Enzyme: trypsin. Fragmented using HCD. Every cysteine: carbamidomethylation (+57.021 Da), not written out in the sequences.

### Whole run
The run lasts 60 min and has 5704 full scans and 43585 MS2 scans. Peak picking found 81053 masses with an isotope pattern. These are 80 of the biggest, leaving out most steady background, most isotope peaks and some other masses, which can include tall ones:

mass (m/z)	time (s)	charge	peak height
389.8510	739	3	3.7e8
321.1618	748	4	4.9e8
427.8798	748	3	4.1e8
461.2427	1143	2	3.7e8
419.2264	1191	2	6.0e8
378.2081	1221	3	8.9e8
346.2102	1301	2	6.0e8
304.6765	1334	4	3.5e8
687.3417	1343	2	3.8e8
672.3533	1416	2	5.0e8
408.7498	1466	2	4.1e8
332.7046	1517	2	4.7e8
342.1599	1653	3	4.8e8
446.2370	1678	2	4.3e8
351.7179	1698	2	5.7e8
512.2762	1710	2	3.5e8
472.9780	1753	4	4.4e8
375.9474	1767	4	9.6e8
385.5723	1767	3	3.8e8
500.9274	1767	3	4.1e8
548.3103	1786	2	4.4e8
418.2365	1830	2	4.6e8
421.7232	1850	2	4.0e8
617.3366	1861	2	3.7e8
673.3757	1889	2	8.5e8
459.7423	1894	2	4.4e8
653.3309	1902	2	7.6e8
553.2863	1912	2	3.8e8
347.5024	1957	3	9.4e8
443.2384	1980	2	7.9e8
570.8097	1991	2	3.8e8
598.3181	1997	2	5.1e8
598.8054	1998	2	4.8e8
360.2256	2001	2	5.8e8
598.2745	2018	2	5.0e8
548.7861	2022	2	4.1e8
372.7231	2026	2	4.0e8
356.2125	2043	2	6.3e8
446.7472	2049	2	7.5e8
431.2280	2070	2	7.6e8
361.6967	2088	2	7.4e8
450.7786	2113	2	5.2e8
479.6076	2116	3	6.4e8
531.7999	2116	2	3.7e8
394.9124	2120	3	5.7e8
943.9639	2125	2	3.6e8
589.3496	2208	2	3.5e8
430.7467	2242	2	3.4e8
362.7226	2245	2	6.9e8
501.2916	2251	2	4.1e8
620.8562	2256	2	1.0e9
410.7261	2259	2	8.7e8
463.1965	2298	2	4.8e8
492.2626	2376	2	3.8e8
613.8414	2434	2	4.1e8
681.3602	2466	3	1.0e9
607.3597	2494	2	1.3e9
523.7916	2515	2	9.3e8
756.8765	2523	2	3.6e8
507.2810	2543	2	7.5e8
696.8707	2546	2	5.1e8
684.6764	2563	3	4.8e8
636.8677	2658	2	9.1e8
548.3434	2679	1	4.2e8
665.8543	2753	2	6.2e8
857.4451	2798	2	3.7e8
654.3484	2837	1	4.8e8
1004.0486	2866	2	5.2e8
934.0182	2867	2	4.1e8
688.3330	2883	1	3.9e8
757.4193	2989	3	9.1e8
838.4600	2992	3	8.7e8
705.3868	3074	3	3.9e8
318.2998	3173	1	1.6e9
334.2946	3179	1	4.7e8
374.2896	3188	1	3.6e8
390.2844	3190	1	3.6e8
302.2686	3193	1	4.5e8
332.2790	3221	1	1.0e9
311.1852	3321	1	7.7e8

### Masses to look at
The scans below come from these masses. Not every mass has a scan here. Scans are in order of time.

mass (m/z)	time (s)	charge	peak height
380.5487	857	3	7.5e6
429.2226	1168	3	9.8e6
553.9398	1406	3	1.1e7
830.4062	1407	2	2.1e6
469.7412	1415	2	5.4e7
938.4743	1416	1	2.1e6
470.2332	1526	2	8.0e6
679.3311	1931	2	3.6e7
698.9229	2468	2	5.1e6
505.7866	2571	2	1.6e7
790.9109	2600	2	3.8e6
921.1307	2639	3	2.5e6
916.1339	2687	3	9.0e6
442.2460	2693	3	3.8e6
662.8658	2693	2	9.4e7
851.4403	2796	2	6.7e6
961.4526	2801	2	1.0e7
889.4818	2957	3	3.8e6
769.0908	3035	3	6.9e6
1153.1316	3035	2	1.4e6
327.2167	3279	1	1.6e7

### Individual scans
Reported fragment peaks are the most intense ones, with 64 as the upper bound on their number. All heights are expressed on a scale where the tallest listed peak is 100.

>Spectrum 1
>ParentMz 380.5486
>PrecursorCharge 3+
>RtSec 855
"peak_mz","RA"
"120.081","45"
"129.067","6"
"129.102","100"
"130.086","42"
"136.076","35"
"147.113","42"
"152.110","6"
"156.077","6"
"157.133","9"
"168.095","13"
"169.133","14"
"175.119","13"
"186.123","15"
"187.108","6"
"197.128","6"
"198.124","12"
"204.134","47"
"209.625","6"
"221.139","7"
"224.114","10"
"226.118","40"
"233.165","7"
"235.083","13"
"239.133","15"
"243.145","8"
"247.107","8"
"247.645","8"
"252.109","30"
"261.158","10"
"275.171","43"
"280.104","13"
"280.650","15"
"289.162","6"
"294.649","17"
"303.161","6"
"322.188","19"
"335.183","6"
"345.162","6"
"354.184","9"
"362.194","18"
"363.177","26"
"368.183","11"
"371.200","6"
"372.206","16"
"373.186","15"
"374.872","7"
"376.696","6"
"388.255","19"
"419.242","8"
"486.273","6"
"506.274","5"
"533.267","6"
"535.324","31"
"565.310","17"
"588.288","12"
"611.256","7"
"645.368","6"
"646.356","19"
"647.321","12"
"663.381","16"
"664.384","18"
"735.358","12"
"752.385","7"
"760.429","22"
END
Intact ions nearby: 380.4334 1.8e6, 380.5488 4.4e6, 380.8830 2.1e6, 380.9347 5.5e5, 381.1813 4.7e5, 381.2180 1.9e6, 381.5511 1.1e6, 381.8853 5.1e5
Top candidate: KNHPQFLAGK
ID confidence: 0.99
Ion assignments: 120.081: immonium F | 129.067: internal AG | 129.102: y1-H2O | 130.086: y1-NH3 | 147.113: y1 | 186.123: y2-H2O | 187.108: y2-NH3 | 204.134: y2 | 224.114: internal NH-CO | 226.118: b2-NH3 | 233.165: internal FL-CO | 239.133: b4++ | 243.145: b2 | 252.109: internal NH | 261.158: internal FL | 275.171: y3 | 294.649: b5-NH3++ | 303.161: b5++ | 362.194: b3-H2O | 363.177: b3-NH3 | 368.183: b6-NH3++ | 372.206: y7-NH3++ | 373.186: internal PQF | 374.872: p-NH3+++ | 376.696: b6++ | 388.255: y4 | 486.273: internal PQFL | 506.274: y9++ | 535.324: y5 | 588.288: b5-NH3 | 646.356: y6-NH3 | 663.381: y6 | 735.358: b6-NH3 | 752.385: b6 | 760.429: y7

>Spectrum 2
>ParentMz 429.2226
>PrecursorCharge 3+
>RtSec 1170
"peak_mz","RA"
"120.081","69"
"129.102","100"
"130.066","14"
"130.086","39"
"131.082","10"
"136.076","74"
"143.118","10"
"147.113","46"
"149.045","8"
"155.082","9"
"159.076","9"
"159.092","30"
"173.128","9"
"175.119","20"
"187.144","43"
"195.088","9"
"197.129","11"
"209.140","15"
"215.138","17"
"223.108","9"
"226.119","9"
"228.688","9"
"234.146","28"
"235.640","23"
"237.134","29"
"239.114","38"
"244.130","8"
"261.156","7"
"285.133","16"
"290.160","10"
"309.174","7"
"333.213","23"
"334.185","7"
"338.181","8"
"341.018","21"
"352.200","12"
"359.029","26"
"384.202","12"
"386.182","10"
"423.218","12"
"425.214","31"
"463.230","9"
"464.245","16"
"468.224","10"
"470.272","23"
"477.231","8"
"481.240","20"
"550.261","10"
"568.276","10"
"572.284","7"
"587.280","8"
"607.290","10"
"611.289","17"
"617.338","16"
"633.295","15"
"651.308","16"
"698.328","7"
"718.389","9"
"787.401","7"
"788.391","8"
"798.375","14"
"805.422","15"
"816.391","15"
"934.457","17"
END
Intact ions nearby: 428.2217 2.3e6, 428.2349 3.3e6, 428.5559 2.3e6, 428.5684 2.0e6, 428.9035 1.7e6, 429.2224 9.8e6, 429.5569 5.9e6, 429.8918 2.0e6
Top candidate: HTIESTFHVSK
ID confidence: 0.99
Ion assignments: 120.081: immonium F | 129.102: y1-H2O | 130.086: y1-NH3 | 147.113: y1 | 187.144: internal TI-CO | 197.129: internal TI-H2O | 209.140: internal HV-CO | 215.138: internal TI | 234.146: y2 | 235.640: y4++ | 237.134: internal HV | 239.114: b2 | 285.133: internal FH | 309.174: y5++ | 333.213: y3 | 334.185: b3-H2O | 352.200: b3 | 384.202: internal FHV | 386.182: internal TFH | 423.218: p-H2O+++ | 463.230: b4-H2O | 468.224: b8-H2O++ | 470.272: y4 | 477.231: b8++ | 481.240: b4 | 550.261: b5-H2O | 568.276: b5 | 617.338: y5 | 651.308: b6-H2O | 718.389: y6 | 787.401: y7-H2O | 788.391: y7-NH3 | 798.375: b7-H2O | 805.422: y7 | 816.391: b7 | 934.457: y8

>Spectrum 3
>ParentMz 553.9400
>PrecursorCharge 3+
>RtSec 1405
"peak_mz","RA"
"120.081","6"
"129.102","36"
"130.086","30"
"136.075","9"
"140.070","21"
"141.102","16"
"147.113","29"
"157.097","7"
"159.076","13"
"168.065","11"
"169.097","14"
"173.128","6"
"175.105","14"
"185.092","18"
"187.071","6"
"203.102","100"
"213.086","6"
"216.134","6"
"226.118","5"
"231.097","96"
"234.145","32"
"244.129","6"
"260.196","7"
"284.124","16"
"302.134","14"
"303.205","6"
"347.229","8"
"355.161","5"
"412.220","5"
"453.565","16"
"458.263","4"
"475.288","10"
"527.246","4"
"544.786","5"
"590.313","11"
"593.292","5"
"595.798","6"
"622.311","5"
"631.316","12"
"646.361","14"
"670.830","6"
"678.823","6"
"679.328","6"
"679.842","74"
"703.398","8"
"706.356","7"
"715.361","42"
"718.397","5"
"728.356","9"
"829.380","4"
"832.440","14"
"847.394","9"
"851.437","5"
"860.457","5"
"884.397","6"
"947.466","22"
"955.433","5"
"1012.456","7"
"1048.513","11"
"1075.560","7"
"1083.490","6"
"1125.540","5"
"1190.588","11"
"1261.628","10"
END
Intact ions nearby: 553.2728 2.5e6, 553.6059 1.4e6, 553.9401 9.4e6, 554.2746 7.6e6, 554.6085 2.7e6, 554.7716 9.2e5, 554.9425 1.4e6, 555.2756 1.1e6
Top candidate: TEAPADKDELDQISK
ID confidence: 0.99
Ion assignments: 129.102: y1-H2O | 130.086: y1-NH3 | 141.102: internal AP-CO | 147.113: y1 | 159.076: internal AD-CO | 169.097: internal AP | 187.071: internal AD | 203.102: a2 | 213.086: b2-H2O | 216.134: y2-H2O | 231.097: b2 | 234.145: y2 | 244.129: internal DK | 284.124: b3-H2O | 302.134: b3 | 347.229: y3 | 355.161: internal APAD | 412.220: internal PADK | 453.565: y12+++ | 458.263: y4-NH3 | 475.288: y4 | 527.246: internal PADKD | 590.313: y5 | 595.798: y10++ | 622.311: y11-H2O++ | 631.316: y11++ | 679.842: y12++ | 703.398: y6 | 706.356: y13-H2O++ | 715.361: y13++ | 832.440: y7 | 947.466: y8 | 1075.560: y9 | 1190.588: y10 | 1261.628: y11

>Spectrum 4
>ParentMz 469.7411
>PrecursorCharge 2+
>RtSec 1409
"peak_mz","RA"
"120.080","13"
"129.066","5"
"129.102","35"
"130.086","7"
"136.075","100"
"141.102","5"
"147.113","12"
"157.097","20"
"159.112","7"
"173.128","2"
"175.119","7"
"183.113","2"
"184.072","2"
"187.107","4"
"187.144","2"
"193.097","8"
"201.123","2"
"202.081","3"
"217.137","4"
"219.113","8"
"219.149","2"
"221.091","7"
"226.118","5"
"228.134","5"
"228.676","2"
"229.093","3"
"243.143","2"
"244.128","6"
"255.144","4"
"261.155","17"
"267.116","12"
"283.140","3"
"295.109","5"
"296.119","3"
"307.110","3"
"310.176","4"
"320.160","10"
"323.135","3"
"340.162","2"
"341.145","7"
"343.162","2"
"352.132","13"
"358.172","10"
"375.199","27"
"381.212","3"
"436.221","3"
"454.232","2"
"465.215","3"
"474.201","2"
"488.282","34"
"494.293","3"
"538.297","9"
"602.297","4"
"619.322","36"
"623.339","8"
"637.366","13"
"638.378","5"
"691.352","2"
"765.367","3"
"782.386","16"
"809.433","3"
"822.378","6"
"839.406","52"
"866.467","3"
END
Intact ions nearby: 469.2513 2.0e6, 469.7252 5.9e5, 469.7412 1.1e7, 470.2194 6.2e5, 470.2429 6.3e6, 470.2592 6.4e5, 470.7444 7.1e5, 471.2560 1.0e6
Top candidate: VGYMLNNK
ID confidence: 0.99
Ion assignments: 129.102: a2 | 130.086: y1-NH3 | 136.075: immonium Y | 147.113: y1 | 157.097: b2 | 193.097: internal GY-CO | 221.091: internal GY | 228.134: internal LN | 229.093: internal NN | 243.143: y2-H2O | 244.128: y2-NH3 | 261.155: y2 | 267.116: internal YM-CO | 295.109: internal YM | 320.160: b3 | 352.132: internal GYM | 358.172: y3-NH3 | 375.199: y3 | 465.215: internal GYML | 488.282: y4 | 602.297: y5-NH3 | 619.322: y5 | 782.386: y6 | 822.378: y7-NH3 | 839.406: y7

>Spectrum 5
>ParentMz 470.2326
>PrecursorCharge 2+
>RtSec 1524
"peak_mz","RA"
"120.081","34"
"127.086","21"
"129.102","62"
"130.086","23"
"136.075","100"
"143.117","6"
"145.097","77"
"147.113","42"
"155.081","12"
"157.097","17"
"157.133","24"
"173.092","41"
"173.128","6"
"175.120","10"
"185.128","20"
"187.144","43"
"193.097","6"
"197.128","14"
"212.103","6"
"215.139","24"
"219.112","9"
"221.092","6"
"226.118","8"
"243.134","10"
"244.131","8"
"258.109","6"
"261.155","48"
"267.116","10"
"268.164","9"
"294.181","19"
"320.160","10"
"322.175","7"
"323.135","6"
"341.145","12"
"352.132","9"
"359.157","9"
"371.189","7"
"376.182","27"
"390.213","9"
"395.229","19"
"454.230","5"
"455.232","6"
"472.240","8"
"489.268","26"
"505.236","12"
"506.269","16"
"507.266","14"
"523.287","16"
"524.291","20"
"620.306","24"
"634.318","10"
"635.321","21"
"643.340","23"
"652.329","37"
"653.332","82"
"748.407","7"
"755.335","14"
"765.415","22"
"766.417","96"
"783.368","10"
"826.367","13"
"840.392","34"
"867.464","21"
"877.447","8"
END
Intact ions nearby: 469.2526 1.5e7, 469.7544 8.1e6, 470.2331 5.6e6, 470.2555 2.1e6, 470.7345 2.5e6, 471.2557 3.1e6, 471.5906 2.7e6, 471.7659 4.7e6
Relative to scan 4, this peptide measures about 0.98 Da heavier. Recurring here: scan 4's b2, b3, y1 and y2. Shifted by that mass: that scan's y3 to 376.182, y4 to 489.268, y5 to 620.306, y6 to 783.368, y7 to 840.392.
Top candidate: VGYMLN(deam)NK
ID confidence: 0.90
Close rivals: VGYMLNN(deam)K, probability 0.10
Positional isomers that this scan does not fully resolve.
Ion assignments for the leading candidate: 129.102: a2 | 130.086: y1-NH3 | 136.075: immonium Y | 147.113: y1 | 157.097: b2 | 244.131: y2-NH3 | 261.155: y2 | 320.160: b3 | 352.132: internal GYM | 359.157: y3-NH3 | 376.182: y3 | 472.240: y4-NH3 | 489.268: y4 | 620.306: y5 | 783.368: y6 | 840.392: y7

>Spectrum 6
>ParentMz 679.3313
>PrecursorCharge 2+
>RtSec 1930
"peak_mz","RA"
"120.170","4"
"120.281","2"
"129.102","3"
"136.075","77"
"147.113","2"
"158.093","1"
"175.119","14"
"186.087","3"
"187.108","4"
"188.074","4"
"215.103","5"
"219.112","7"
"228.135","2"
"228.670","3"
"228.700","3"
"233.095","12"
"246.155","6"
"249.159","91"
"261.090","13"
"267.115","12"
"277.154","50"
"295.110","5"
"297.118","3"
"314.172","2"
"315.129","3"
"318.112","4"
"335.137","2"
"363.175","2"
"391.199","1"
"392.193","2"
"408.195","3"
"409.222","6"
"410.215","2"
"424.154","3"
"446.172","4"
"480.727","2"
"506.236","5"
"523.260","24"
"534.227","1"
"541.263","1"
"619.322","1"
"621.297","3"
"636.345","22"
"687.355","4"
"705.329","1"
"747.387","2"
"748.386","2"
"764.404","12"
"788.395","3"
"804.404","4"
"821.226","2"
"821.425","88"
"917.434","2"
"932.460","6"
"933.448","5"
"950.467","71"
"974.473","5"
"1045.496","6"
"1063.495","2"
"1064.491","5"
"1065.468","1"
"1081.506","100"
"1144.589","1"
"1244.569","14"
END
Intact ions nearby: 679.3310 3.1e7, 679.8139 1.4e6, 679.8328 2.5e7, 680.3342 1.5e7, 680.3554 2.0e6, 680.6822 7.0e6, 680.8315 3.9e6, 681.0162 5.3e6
Top candidate: LYMEGQINYAR
ID confidence: 0.99
Ion assignments: 136.075: immonium Y | 158.093: y1-NH3 | 175.119: y1 | 186.087: internal GQ | 228.135: internal IN | 233.095: internal ME-CO | 246.155: y2 | 249.159: a2 | 261.090: internal ME | 267.115: internal YM-CO | 277.154: b2 | 295.110: internal YM | 297.118: internal EGQ-H2O | 315.129: internal EGQ | 318.112: internal MEG | 391.199: internal INY | 392.193: y3-NH3 | 408.195: b3 | 409.222: y3 | 424.154: internal YME | 446.172: internal MEGQ | 506.236: y4-NH3 | 523.260: y4 | 619.322: y5-NH3 | 636.345: y5 | 764.404: y6 | 804.404: y7-NH3 | 821.425: y7 | 932.460: y8-H2O | 933.448: y8-NH3 | 950.467: y8 | 1063.495: y9-H2O | 1064.491: y9-NH3 | 1081.506: y9 | 1244.569: y10

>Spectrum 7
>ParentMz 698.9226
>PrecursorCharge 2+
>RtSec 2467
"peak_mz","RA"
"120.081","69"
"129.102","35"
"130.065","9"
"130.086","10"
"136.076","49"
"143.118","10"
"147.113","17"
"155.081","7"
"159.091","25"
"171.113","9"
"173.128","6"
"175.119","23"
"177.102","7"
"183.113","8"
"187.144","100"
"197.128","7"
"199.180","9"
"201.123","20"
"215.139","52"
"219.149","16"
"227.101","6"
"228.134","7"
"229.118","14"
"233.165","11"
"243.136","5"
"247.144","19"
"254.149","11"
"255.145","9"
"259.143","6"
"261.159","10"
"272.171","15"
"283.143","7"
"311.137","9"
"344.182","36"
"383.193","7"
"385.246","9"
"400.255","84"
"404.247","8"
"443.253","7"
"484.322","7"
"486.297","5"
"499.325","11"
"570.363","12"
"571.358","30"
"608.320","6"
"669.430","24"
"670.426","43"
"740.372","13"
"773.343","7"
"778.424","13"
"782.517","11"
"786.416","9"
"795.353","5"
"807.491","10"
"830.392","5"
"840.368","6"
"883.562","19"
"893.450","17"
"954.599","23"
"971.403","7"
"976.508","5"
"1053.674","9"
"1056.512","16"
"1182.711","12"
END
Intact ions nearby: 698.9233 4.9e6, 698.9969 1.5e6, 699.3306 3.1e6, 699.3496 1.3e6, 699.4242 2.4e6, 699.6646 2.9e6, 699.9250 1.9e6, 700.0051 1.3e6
Top candidate: TIEVATIVAVPGVK
ID confidence: 0.99
Ion assignments: 129.102: y1-H2O | 130.086: y1-NH3 | 147.113: y1 | 187.144: a2 | 197.128: b2-H2O | 215.139: b2 | 254.149: internal VPG | 344.182: b3 | 385.246: internal VATI | 400.255: y4 | 443.253: b4 | 499.325: y5 | 570.363: y6 | 669.430: y7 | 782.517: y8 | 883.562: y9 | 954.599: y10 | 1053.674: y11 | 1182.711: y12

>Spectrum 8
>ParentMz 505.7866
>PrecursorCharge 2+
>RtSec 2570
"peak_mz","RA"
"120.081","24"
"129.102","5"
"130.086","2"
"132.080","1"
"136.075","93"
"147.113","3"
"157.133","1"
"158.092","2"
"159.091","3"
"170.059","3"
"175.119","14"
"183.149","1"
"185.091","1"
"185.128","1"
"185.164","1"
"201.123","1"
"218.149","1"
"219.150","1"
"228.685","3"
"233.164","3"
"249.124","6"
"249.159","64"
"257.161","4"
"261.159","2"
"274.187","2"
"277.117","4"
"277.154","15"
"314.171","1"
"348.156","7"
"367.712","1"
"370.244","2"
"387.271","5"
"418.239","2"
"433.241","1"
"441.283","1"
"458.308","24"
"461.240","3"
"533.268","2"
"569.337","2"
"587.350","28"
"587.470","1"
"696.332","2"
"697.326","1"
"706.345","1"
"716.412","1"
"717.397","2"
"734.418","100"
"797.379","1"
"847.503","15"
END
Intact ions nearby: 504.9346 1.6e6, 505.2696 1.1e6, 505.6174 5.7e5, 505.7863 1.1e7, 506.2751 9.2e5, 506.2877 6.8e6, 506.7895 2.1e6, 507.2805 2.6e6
Top candidate: YLFEALVR
ID confidence: 0.99
Ion assignments: 120.081: immonium F | 136.075: immonium Y | 157.133: internal AL-CO | 158.092: y1-NH3 | 175.119: y1 | 185.128: internal AL | 233.164: internal LF-CO | 249.124: internal FE-CO | 249.159: a2 | 257.161: y2-NH3 | 261.159: internal LF | 274.187: y2 | 277.117: internal FE | 277.154: b2 | 314.171: internal EAL | 348.156: internal FEA | 367.712: y6++ | 370.244: y3-NH3 | 387.271: y3 | 441.283: y4-NH3 | 458.308: y4 | 461.240: internal LFEA | 569.337: y5-H2O | 587.350: y5 | 716.412: y6-H2O | 717.397: y6-NH3 | 734.418: y6 | 847.503: y7

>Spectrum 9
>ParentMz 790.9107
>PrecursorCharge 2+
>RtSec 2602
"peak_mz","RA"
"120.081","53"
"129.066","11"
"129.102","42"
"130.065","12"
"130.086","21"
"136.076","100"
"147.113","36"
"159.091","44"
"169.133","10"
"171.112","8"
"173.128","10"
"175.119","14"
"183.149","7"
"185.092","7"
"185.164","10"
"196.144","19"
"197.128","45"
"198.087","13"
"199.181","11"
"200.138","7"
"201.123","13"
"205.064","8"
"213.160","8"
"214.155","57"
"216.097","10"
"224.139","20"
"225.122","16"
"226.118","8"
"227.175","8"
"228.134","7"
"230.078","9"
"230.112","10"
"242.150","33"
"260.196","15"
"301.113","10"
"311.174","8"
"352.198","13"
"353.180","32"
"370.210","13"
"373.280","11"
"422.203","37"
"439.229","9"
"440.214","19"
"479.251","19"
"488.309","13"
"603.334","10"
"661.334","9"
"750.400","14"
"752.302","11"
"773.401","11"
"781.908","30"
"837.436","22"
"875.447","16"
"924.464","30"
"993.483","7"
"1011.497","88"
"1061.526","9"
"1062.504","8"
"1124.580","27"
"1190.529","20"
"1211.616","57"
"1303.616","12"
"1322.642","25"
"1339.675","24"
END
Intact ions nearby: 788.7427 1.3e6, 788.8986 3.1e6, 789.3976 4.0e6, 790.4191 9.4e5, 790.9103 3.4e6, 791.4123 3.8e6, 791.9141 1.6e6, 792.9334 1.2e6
Top candidate: QLQSISSSFDDLIK
ID confidence: 0.50
Close rivals: QLQSLSSSFDDLIK, probability 0.50
These differ only by I and L, which have the same mass.
Ion assignments for the leading candidate: 120.081: immonium F | 129.102: y1-H2O | 130.086: y1-NH3 | 147.113: y1 | 173.128: internal SI-CO | 198.087: internal QS-H2O | 199.181: internal LI-CO | 201.123: internal SI | 214.155: a2 | 216.097: internal QS | 224.139: b2-H2O | 225.122: b2-NH3 | 227.175: internal LI | 242.150: b2 | 260.196: y2 | 352.198: b3-H2O | 353.180: b3-NH3 | 370.210: b3 | 373.280: y3 | 439.229: b4-H2O | 440.214: b4-NH3 | 488.309: y4 | 603.334: y5 | 661.334: y12-H2O++ | 750.400: y6 | 781.908: p-H2O++ | 837.436: y7 | 924.464: y8 | 993.483: y9-H2O | 1011.497: y9 | 1124.580: y10 | 1190.529: b11-H2O | 1211.616: y11 | 1303.616: b12-H2O | 1322.642: y12-NH3 | 1339.675: y12

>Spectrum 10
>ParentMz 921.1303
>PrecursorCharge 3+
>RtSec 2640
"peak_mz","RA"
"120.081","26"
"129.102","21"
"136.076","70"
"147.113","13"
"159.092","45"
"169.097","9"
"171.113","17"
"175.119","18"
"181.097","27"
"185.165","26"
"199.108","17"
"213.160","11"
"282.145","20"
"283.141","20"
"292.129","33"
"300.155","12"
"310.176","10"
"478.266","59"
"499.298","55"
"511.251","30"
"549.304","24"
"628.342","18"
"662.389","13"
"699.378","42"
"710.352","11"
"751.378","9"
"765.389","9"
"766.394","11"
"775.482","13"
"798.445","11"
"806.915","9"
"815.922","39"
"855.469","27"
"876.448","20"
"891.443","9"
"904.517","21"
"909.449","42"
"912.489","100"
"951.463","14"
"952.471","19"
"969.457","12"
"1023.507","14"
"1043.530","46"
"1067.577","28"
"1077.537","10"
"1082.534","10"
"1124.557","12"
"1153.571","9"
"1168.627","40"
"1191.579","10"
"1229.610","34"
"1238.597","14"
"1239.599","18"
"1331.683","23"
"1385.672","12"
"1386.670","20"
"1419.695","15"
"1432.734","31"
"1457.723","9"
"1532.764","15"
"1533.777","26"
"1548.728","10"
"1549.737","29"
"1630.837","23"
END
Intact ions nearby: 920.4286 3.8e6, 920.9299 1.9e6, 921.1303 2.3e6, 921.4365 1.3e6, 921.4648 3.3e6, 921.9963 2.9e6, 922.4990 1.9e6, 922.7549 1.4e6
Top candidate: KLM(ox)AQYGTPANIDIWMGGVAEPLNR
ID confidence: 0.99
Ion assignments: 136.076: immonium Y | 159.092: immonium W | 169.097: internal PA | 171.113: internal VA | 175.119: y1 | 181.097: internal TP-H2O | 199.108: internal TP | 282.145: internal VAE-H2O | 283.141: internal PAN | 292.129: internal QY | 300.155: internal VAE | 499.298: y4 | 511.251: internal PANID | 628.342: y5 | 699.378: y6 | 710.352: b13++ | 751.378: b6 | 798.445: y7 | 855.469: y8 | 891.443: b8-H2O | 909.449: b8 | 912.489: y9 | 1043.530: y10 | 1077.537: b10 | 1191.579: b11 | 1229.610: y11 | 1419.695: b13 | 1457.723: y13 | 1532.764: b14 | 1533.777: b14 M+1

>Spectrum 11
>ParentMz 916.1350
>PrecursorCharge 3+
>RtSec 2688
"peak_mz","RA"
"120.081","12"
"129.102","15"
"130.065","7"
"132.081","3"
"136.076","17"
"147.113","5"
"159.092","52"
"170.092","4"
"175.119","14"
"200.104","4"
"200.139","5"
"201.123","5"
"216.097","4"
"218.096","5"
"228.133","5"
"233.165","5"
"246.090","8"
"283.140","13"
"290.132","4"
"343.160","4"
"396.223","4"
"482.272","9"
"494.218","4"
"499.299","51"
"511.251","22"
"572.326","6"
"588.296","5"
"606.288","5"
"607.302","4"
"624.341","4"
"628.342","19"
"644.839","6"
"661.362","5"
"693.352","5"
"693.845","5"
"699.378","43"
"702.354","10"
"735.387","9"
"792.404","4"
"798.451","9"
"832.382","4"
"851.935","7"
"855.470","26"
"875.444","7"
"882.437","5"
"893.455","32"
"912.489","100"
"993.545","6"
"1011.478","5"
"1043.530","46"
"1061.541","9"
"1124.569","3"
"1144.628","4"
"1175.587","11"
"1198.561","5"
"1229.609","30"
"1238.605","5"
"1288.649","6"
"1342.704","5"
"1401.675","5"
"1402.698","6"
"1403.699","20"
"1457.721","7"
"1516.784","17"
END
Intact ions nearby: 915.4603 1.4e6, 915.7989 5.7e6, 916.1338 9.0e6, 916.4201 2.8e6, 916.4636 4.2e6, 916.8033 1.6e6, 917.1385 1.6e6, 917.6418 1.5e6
Top candidate: KLMAQYGTPANIDIWMGGVAEPLNR picked at isotope +1
ID confidence: 0.99
Ion assignments: 136.076: immonium Y | 159.092: immonium W | 175.119: y1 | 200.104: internal AQ | 200.139: internal NI-CO | 228.133: internal NI | 246.090: internal MGG | 283.140: internal PAN | 343.160: internal NID | 396.223: internal PANI | 482.272: y4-NH3 | 499.299: y4 | 511.251: internal PANID | 572.326: b5 | 588.296: b11++ | 628.342: y5 | 644.839: b12++ | 693.352: b13-H2O++ | 693.845: b13-NH3++ | 699.378: y6 | 702.354: b13++ | 735.387: b6 | 792.404: b7 | 798.451: y7 | 851.935: b15++ | 855.470: y8 | 875.444: b8-H2O | 893.455: b8 | 912.489: y9 | 1043.530: y10 | 1061.541: b10 | 1175.587: b11 | 1229.609: y11 | 1342.704: y12 | 1403.699: b13 | 1457.721: y13 | 1516.784: b14

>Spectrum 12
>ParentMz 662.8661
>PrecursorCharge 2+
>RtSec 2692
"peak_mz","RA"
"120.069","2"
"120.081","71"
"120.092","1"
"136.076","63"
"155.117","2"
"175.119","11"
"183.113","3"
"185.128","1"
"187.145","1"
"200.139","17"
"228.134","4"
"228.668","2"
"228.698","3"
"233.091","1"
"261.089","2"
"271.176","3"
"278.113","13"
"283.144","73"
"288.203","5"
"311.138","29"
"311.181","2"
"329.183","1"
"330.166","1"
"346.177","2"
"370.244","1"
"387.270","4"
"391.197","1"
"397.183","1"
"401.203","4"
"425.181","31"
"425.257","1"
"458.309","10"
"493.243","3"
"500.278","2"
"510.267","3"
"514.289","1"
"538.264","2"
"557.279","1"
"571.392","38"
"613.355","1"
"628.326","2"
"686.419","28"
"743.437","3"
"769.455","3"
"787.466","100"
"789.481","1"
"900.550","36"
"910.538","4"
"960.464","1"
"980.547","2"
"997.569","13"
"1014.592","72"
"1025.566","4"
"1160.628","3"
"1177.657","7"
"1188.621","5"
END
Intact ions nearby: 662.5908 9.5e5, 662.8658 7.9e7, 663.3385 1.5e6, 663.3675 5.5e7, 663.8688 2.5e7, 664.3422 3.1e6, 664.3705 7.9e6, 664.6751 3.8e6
Top candidate: FYNITDLAVIR
ID confidence: 0.99
Ion assignments: 120.081: immonium F | 136.076: immonium Y | 175.119: y1 | 185.128: internal LA | 200.139: internal NI-CO | 228.134: internal NI | 271.176: y2-NH3 | 278.113: internal YN | 283.144: a2 | 288.203: y2 | 311.138: b2 | 329.183: internal NIT | 330.166: internal ITD | 370.244: y3-NH3 | 387.270: y3 | 391.197: internal YNI | 397.183: a3 | 401.203: internal TDLA | 425.181: b3 | 458.309: y4 | 510.267: a4 | 538.264: b4 | 571.392: y5 | 686.419: y6 | 769.455: y7-H2O | 787.466: y7 | 900.550: y8 | 997.569: y9-NH3 | 1014.592: y9 | 1160.628: y10-NH3 | 1177.657: y10

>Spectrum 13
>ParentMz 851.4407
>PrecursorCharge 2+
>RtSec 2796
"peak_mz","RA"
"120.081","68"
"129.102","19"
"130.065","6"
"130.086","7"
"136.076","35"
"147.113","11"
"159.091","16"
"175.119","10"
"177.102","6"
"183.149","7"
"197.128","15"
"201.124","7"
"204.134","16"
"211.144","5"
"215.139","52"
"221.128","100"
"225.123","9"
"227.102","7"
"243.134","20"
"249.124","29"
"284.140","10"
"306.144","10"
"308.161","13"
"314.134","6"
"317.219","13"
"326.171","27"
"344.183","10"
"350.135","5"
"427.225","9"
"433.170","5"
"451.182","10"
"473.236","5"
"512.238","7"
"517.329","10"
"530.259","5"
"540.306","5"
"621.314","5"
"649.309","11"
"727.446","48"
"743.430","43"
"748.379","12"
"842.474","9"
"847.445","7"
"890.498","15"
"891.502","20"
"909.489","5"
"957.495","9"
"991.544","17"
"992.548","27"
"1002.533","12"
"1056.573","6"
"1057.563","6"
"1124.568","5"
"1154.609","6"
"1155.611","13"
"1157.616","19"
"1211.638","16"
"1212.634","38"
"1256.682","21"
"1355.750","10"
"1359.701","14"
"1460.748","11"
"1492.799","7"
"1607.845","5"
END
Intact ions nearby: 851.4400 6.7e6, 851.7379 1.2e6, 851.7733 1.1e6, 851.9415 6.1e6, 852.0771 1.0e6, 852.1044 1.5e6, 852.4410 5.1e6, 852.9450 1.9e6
Top candidate: EITFGYTFPESILGK
ID confidence: 0.50
Close rivals: EITFGYTFPESLLGK, probability 0.50
These differ only by I and L, which have the same mass.
Ion assignments for the leading candidate: 120.081: immonium F | 129.102: y1-H2O | 130.086: y1-NH3 | 136.076: immonium Y | 147.113: y1 | 204.134: y2 | 215.139: a2 | 225.123: b2-H2O | 243.134: b2 | 306.144: internal TFG | 314.134: internal PES | 317.219: y3 | 326.171: b3-H2O | 344.183: b3 | 473.236: b4-H2O | 517.329: y5 | 530.259: b5-H2O | 540.306: internal PESIL | 743.430: y7 | 890.498: y8 | 991.544: y9 | 1154.609: y10 | 1211.638: y11

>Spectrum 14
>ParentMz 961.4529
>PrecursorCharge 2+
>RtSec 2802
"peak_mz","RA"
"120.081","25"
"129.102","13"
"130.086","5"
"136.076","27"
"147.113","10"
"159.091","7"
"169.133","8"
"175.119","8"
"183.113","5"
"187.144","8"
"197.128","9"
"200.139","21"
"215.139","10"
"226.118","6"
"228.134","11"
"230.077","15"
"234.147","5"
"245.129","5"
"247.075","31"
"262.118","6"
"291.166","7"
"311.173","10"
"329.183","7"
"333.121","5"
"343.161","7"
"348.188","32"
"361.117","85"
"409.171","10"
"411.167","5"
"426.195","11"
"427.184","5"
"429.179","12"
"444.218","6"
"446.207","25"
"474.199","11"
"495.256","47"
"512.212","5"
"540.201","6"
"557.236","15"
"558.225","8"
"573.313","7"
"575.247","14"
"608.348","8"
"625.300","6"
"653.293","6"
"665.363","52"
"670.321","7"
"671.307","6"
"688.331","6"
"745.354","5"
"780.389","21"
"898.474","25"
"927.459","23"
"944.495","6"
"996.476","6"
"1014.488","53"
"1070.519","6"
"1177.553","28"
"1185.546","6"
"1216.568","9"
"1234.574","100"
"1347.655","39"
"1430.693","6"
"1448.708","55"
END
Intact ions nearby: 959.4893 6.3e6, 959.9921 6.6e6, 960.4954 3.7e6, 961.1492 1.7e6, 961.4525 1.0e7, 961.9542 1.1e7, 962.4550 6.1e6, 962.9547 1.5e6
Top candidate: MDNITLGYSFDGLFGGSK
ID confidence: 0.99
Ion assignments: 120.081: immonium F | 129.102: y1-H2O | 130.086: y1-NH3 | 136.076: immonium Y | 147.113: y1 | 187.144: internal IT-CO | 197.128: internal IT-H2O | 200.139: internal NI-CO | 215.139: internal IT | 228.134: internal NI | 230.077: internal DN | 234.147: y2 | 247.075: b2 | 262.118: internal FGG | 291.166: y3 | 311.173: internal NIT-H2O | 329.183: internal NIT | 333.121: a3 | 343.161: internal DNI | 348.188: y4 | 361.117: b3 | 446.207: a4 | 474.199: b4 | 495.256: y5 | 557.236: b5-H2O | 558.225: b5-NH3 | 575.247: b5 | 665.363: y7 | 670.321: b6-H2O | 671.307: b6-NH3 | 688.331: b6 | 745.354: b7 | 780.389: y8 | 927.459: y9 | 996.476: y10-H2O | 1014.488: y10 | 1177.553: y11 | 1216.568: y12-H2O | 1234.574: y12 | 1347.655: y13 | 1430.693: y14-H2O | 1448.708: y14

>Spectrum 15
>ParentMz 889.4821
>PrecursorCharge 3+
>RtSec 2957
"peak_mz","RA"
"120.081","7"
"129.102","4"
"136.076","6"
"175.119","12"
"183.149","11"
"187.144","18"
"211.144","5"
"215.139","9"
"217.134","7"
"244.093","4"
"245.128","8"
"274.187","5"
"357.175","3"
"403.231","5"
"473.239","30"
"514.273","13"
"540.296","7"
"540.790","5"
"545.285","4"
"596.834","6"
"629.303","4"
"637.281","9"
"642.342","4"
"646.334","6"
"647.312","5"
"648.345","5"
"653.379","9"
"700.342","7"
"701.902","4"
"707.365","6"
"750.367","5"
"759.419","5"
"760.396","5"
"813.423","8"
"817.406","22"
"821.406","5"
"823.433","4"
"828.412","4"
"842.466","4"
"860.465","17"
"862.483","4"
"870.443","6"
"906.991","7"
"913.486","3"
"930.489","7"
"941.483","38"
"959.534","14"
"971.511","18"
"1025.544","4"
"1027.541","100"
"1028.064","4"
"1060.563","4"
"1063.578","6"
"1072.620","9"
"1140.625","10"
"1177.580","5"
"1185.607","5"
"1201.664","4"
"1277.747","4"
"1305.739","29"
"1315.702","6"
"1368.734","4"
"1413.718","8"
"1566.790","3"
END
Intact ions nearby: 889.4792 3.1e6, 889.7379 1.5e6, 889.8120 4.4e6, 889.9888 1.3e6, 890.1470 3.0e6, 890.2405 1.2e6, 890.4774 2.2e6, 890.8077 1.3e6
Top candidate: TIMSIAGQLALSWKDQVYLDVTGR picked at isotope +1
ID confidence: 0.35
Ion assignments: 136.076: immonium Y | 175.119: y1 | 187.144: a2 | 215.139: b2 | 823.433: y7 | 913.486: b17-NH3++ | 1060.563: y19++ | 1566.790: y13

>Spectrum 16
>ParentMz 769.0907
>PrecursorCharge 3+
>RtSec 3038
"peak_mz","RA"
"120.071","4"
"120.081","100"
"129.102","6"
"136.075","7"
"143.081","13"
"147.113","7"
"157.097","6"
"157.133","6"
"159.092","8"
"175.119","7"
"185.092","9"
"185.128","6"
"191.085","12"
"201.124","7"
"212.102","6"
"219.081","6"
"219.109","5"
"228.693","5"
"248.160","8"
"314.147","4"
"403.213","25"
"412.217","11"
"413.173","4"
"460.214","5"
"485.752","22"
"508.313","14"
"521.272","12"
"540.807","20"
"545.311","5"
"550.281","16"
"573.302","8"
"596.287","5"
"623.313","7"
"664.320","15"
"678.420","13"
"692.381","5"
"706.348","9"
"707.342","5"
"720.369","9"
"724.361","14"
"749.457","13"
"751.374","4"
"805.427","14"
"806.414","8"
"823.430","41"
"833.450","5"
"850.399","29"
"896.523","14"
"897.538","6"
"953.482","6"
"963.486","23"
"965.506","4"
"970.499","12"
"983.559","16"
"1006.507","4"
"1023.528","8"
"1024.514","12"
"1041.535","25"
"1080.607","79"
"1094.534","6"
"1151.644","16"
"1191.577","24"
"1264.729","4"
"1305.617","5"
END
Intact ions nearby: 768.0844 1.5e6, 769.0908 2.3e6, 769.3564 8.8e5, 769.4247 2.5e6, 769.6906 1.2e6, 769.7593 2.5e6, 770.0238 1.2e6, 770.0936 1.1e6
Top candidate: NPNSPITVFAIAPSFAGIFLTK
ID confidence: 0.98
Ion assignments: 120.081: immonium F | 129.102: y1-H2O | 147.113: y1 | 157.097: internal SP-CO | 157.133: internal AI-CO | 185.092: internal SP | 185.128: internal AI | 201.124: internal TV | 212.102: b2 | 248.160: y2 | 412.217: internal NSPI | 413.173: b4 | 508.313: y4 | 540.807: y10++ | 573.302: internal PSFAGI | 623.313: b6 | 678.420: y6 | 706.348: b7-H2O | 724.361: b7 | 749.457: y7 | 823.430: b8 | 896.523: y8 | 970.499: b9 | 983.559: y9 | 1023.528: b10-H2O | 1024.514: b10-NH3 | 1041.535: b10 | 1080.607: y10 | 1151.644: y11 | 1264.729: y12

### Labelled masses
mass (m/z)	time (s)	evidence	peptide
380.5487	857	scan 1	KNHPQFLAGK
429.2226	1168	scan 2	HTIESTFHVSK
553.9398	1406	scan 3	TEAPADKDELDQISK
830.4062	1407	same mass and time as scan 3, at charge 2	TEAPADKDELDQISK
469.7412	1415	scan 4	VGYMLNNK
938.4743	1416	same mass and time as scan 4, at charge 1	VGYMLNNK
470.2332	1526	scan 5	VGYMLN(deam)NK (site uncertain)
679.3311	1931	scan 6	LYMEGQINYAR
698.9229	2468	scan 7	TIEVATIVAVPGVK
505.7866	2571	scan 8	YLFEALVR
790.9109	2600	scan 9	QLQSISSSFDDLIK (I or L uncertain)
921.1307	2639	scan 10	KLM(ox)AQYGTPANIDIWMGGVAEPLNR
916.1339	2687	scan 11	KLMAQYGTPANIDIWMGGVAEPLNR picked at isotope +1
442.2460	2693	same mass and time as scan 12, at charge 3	FYNITDLAVIR
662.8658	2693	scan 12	FYNITDLAVIR
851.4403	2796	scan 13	EITFGYTFPESILGK (I or L uncertain)
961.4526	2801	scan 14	MDNITLGYSFDGLFGGSK
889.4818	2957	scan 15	TIMSIAGQLALSWKDQVYLDVTGR picked at isotope +1 (only a guess)
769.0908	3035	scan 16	NPNSPITVFAIAPSFAGIFLTK
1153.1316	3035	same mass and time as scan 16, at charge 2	NPNSPITVFAIAPSFAGIFLTK
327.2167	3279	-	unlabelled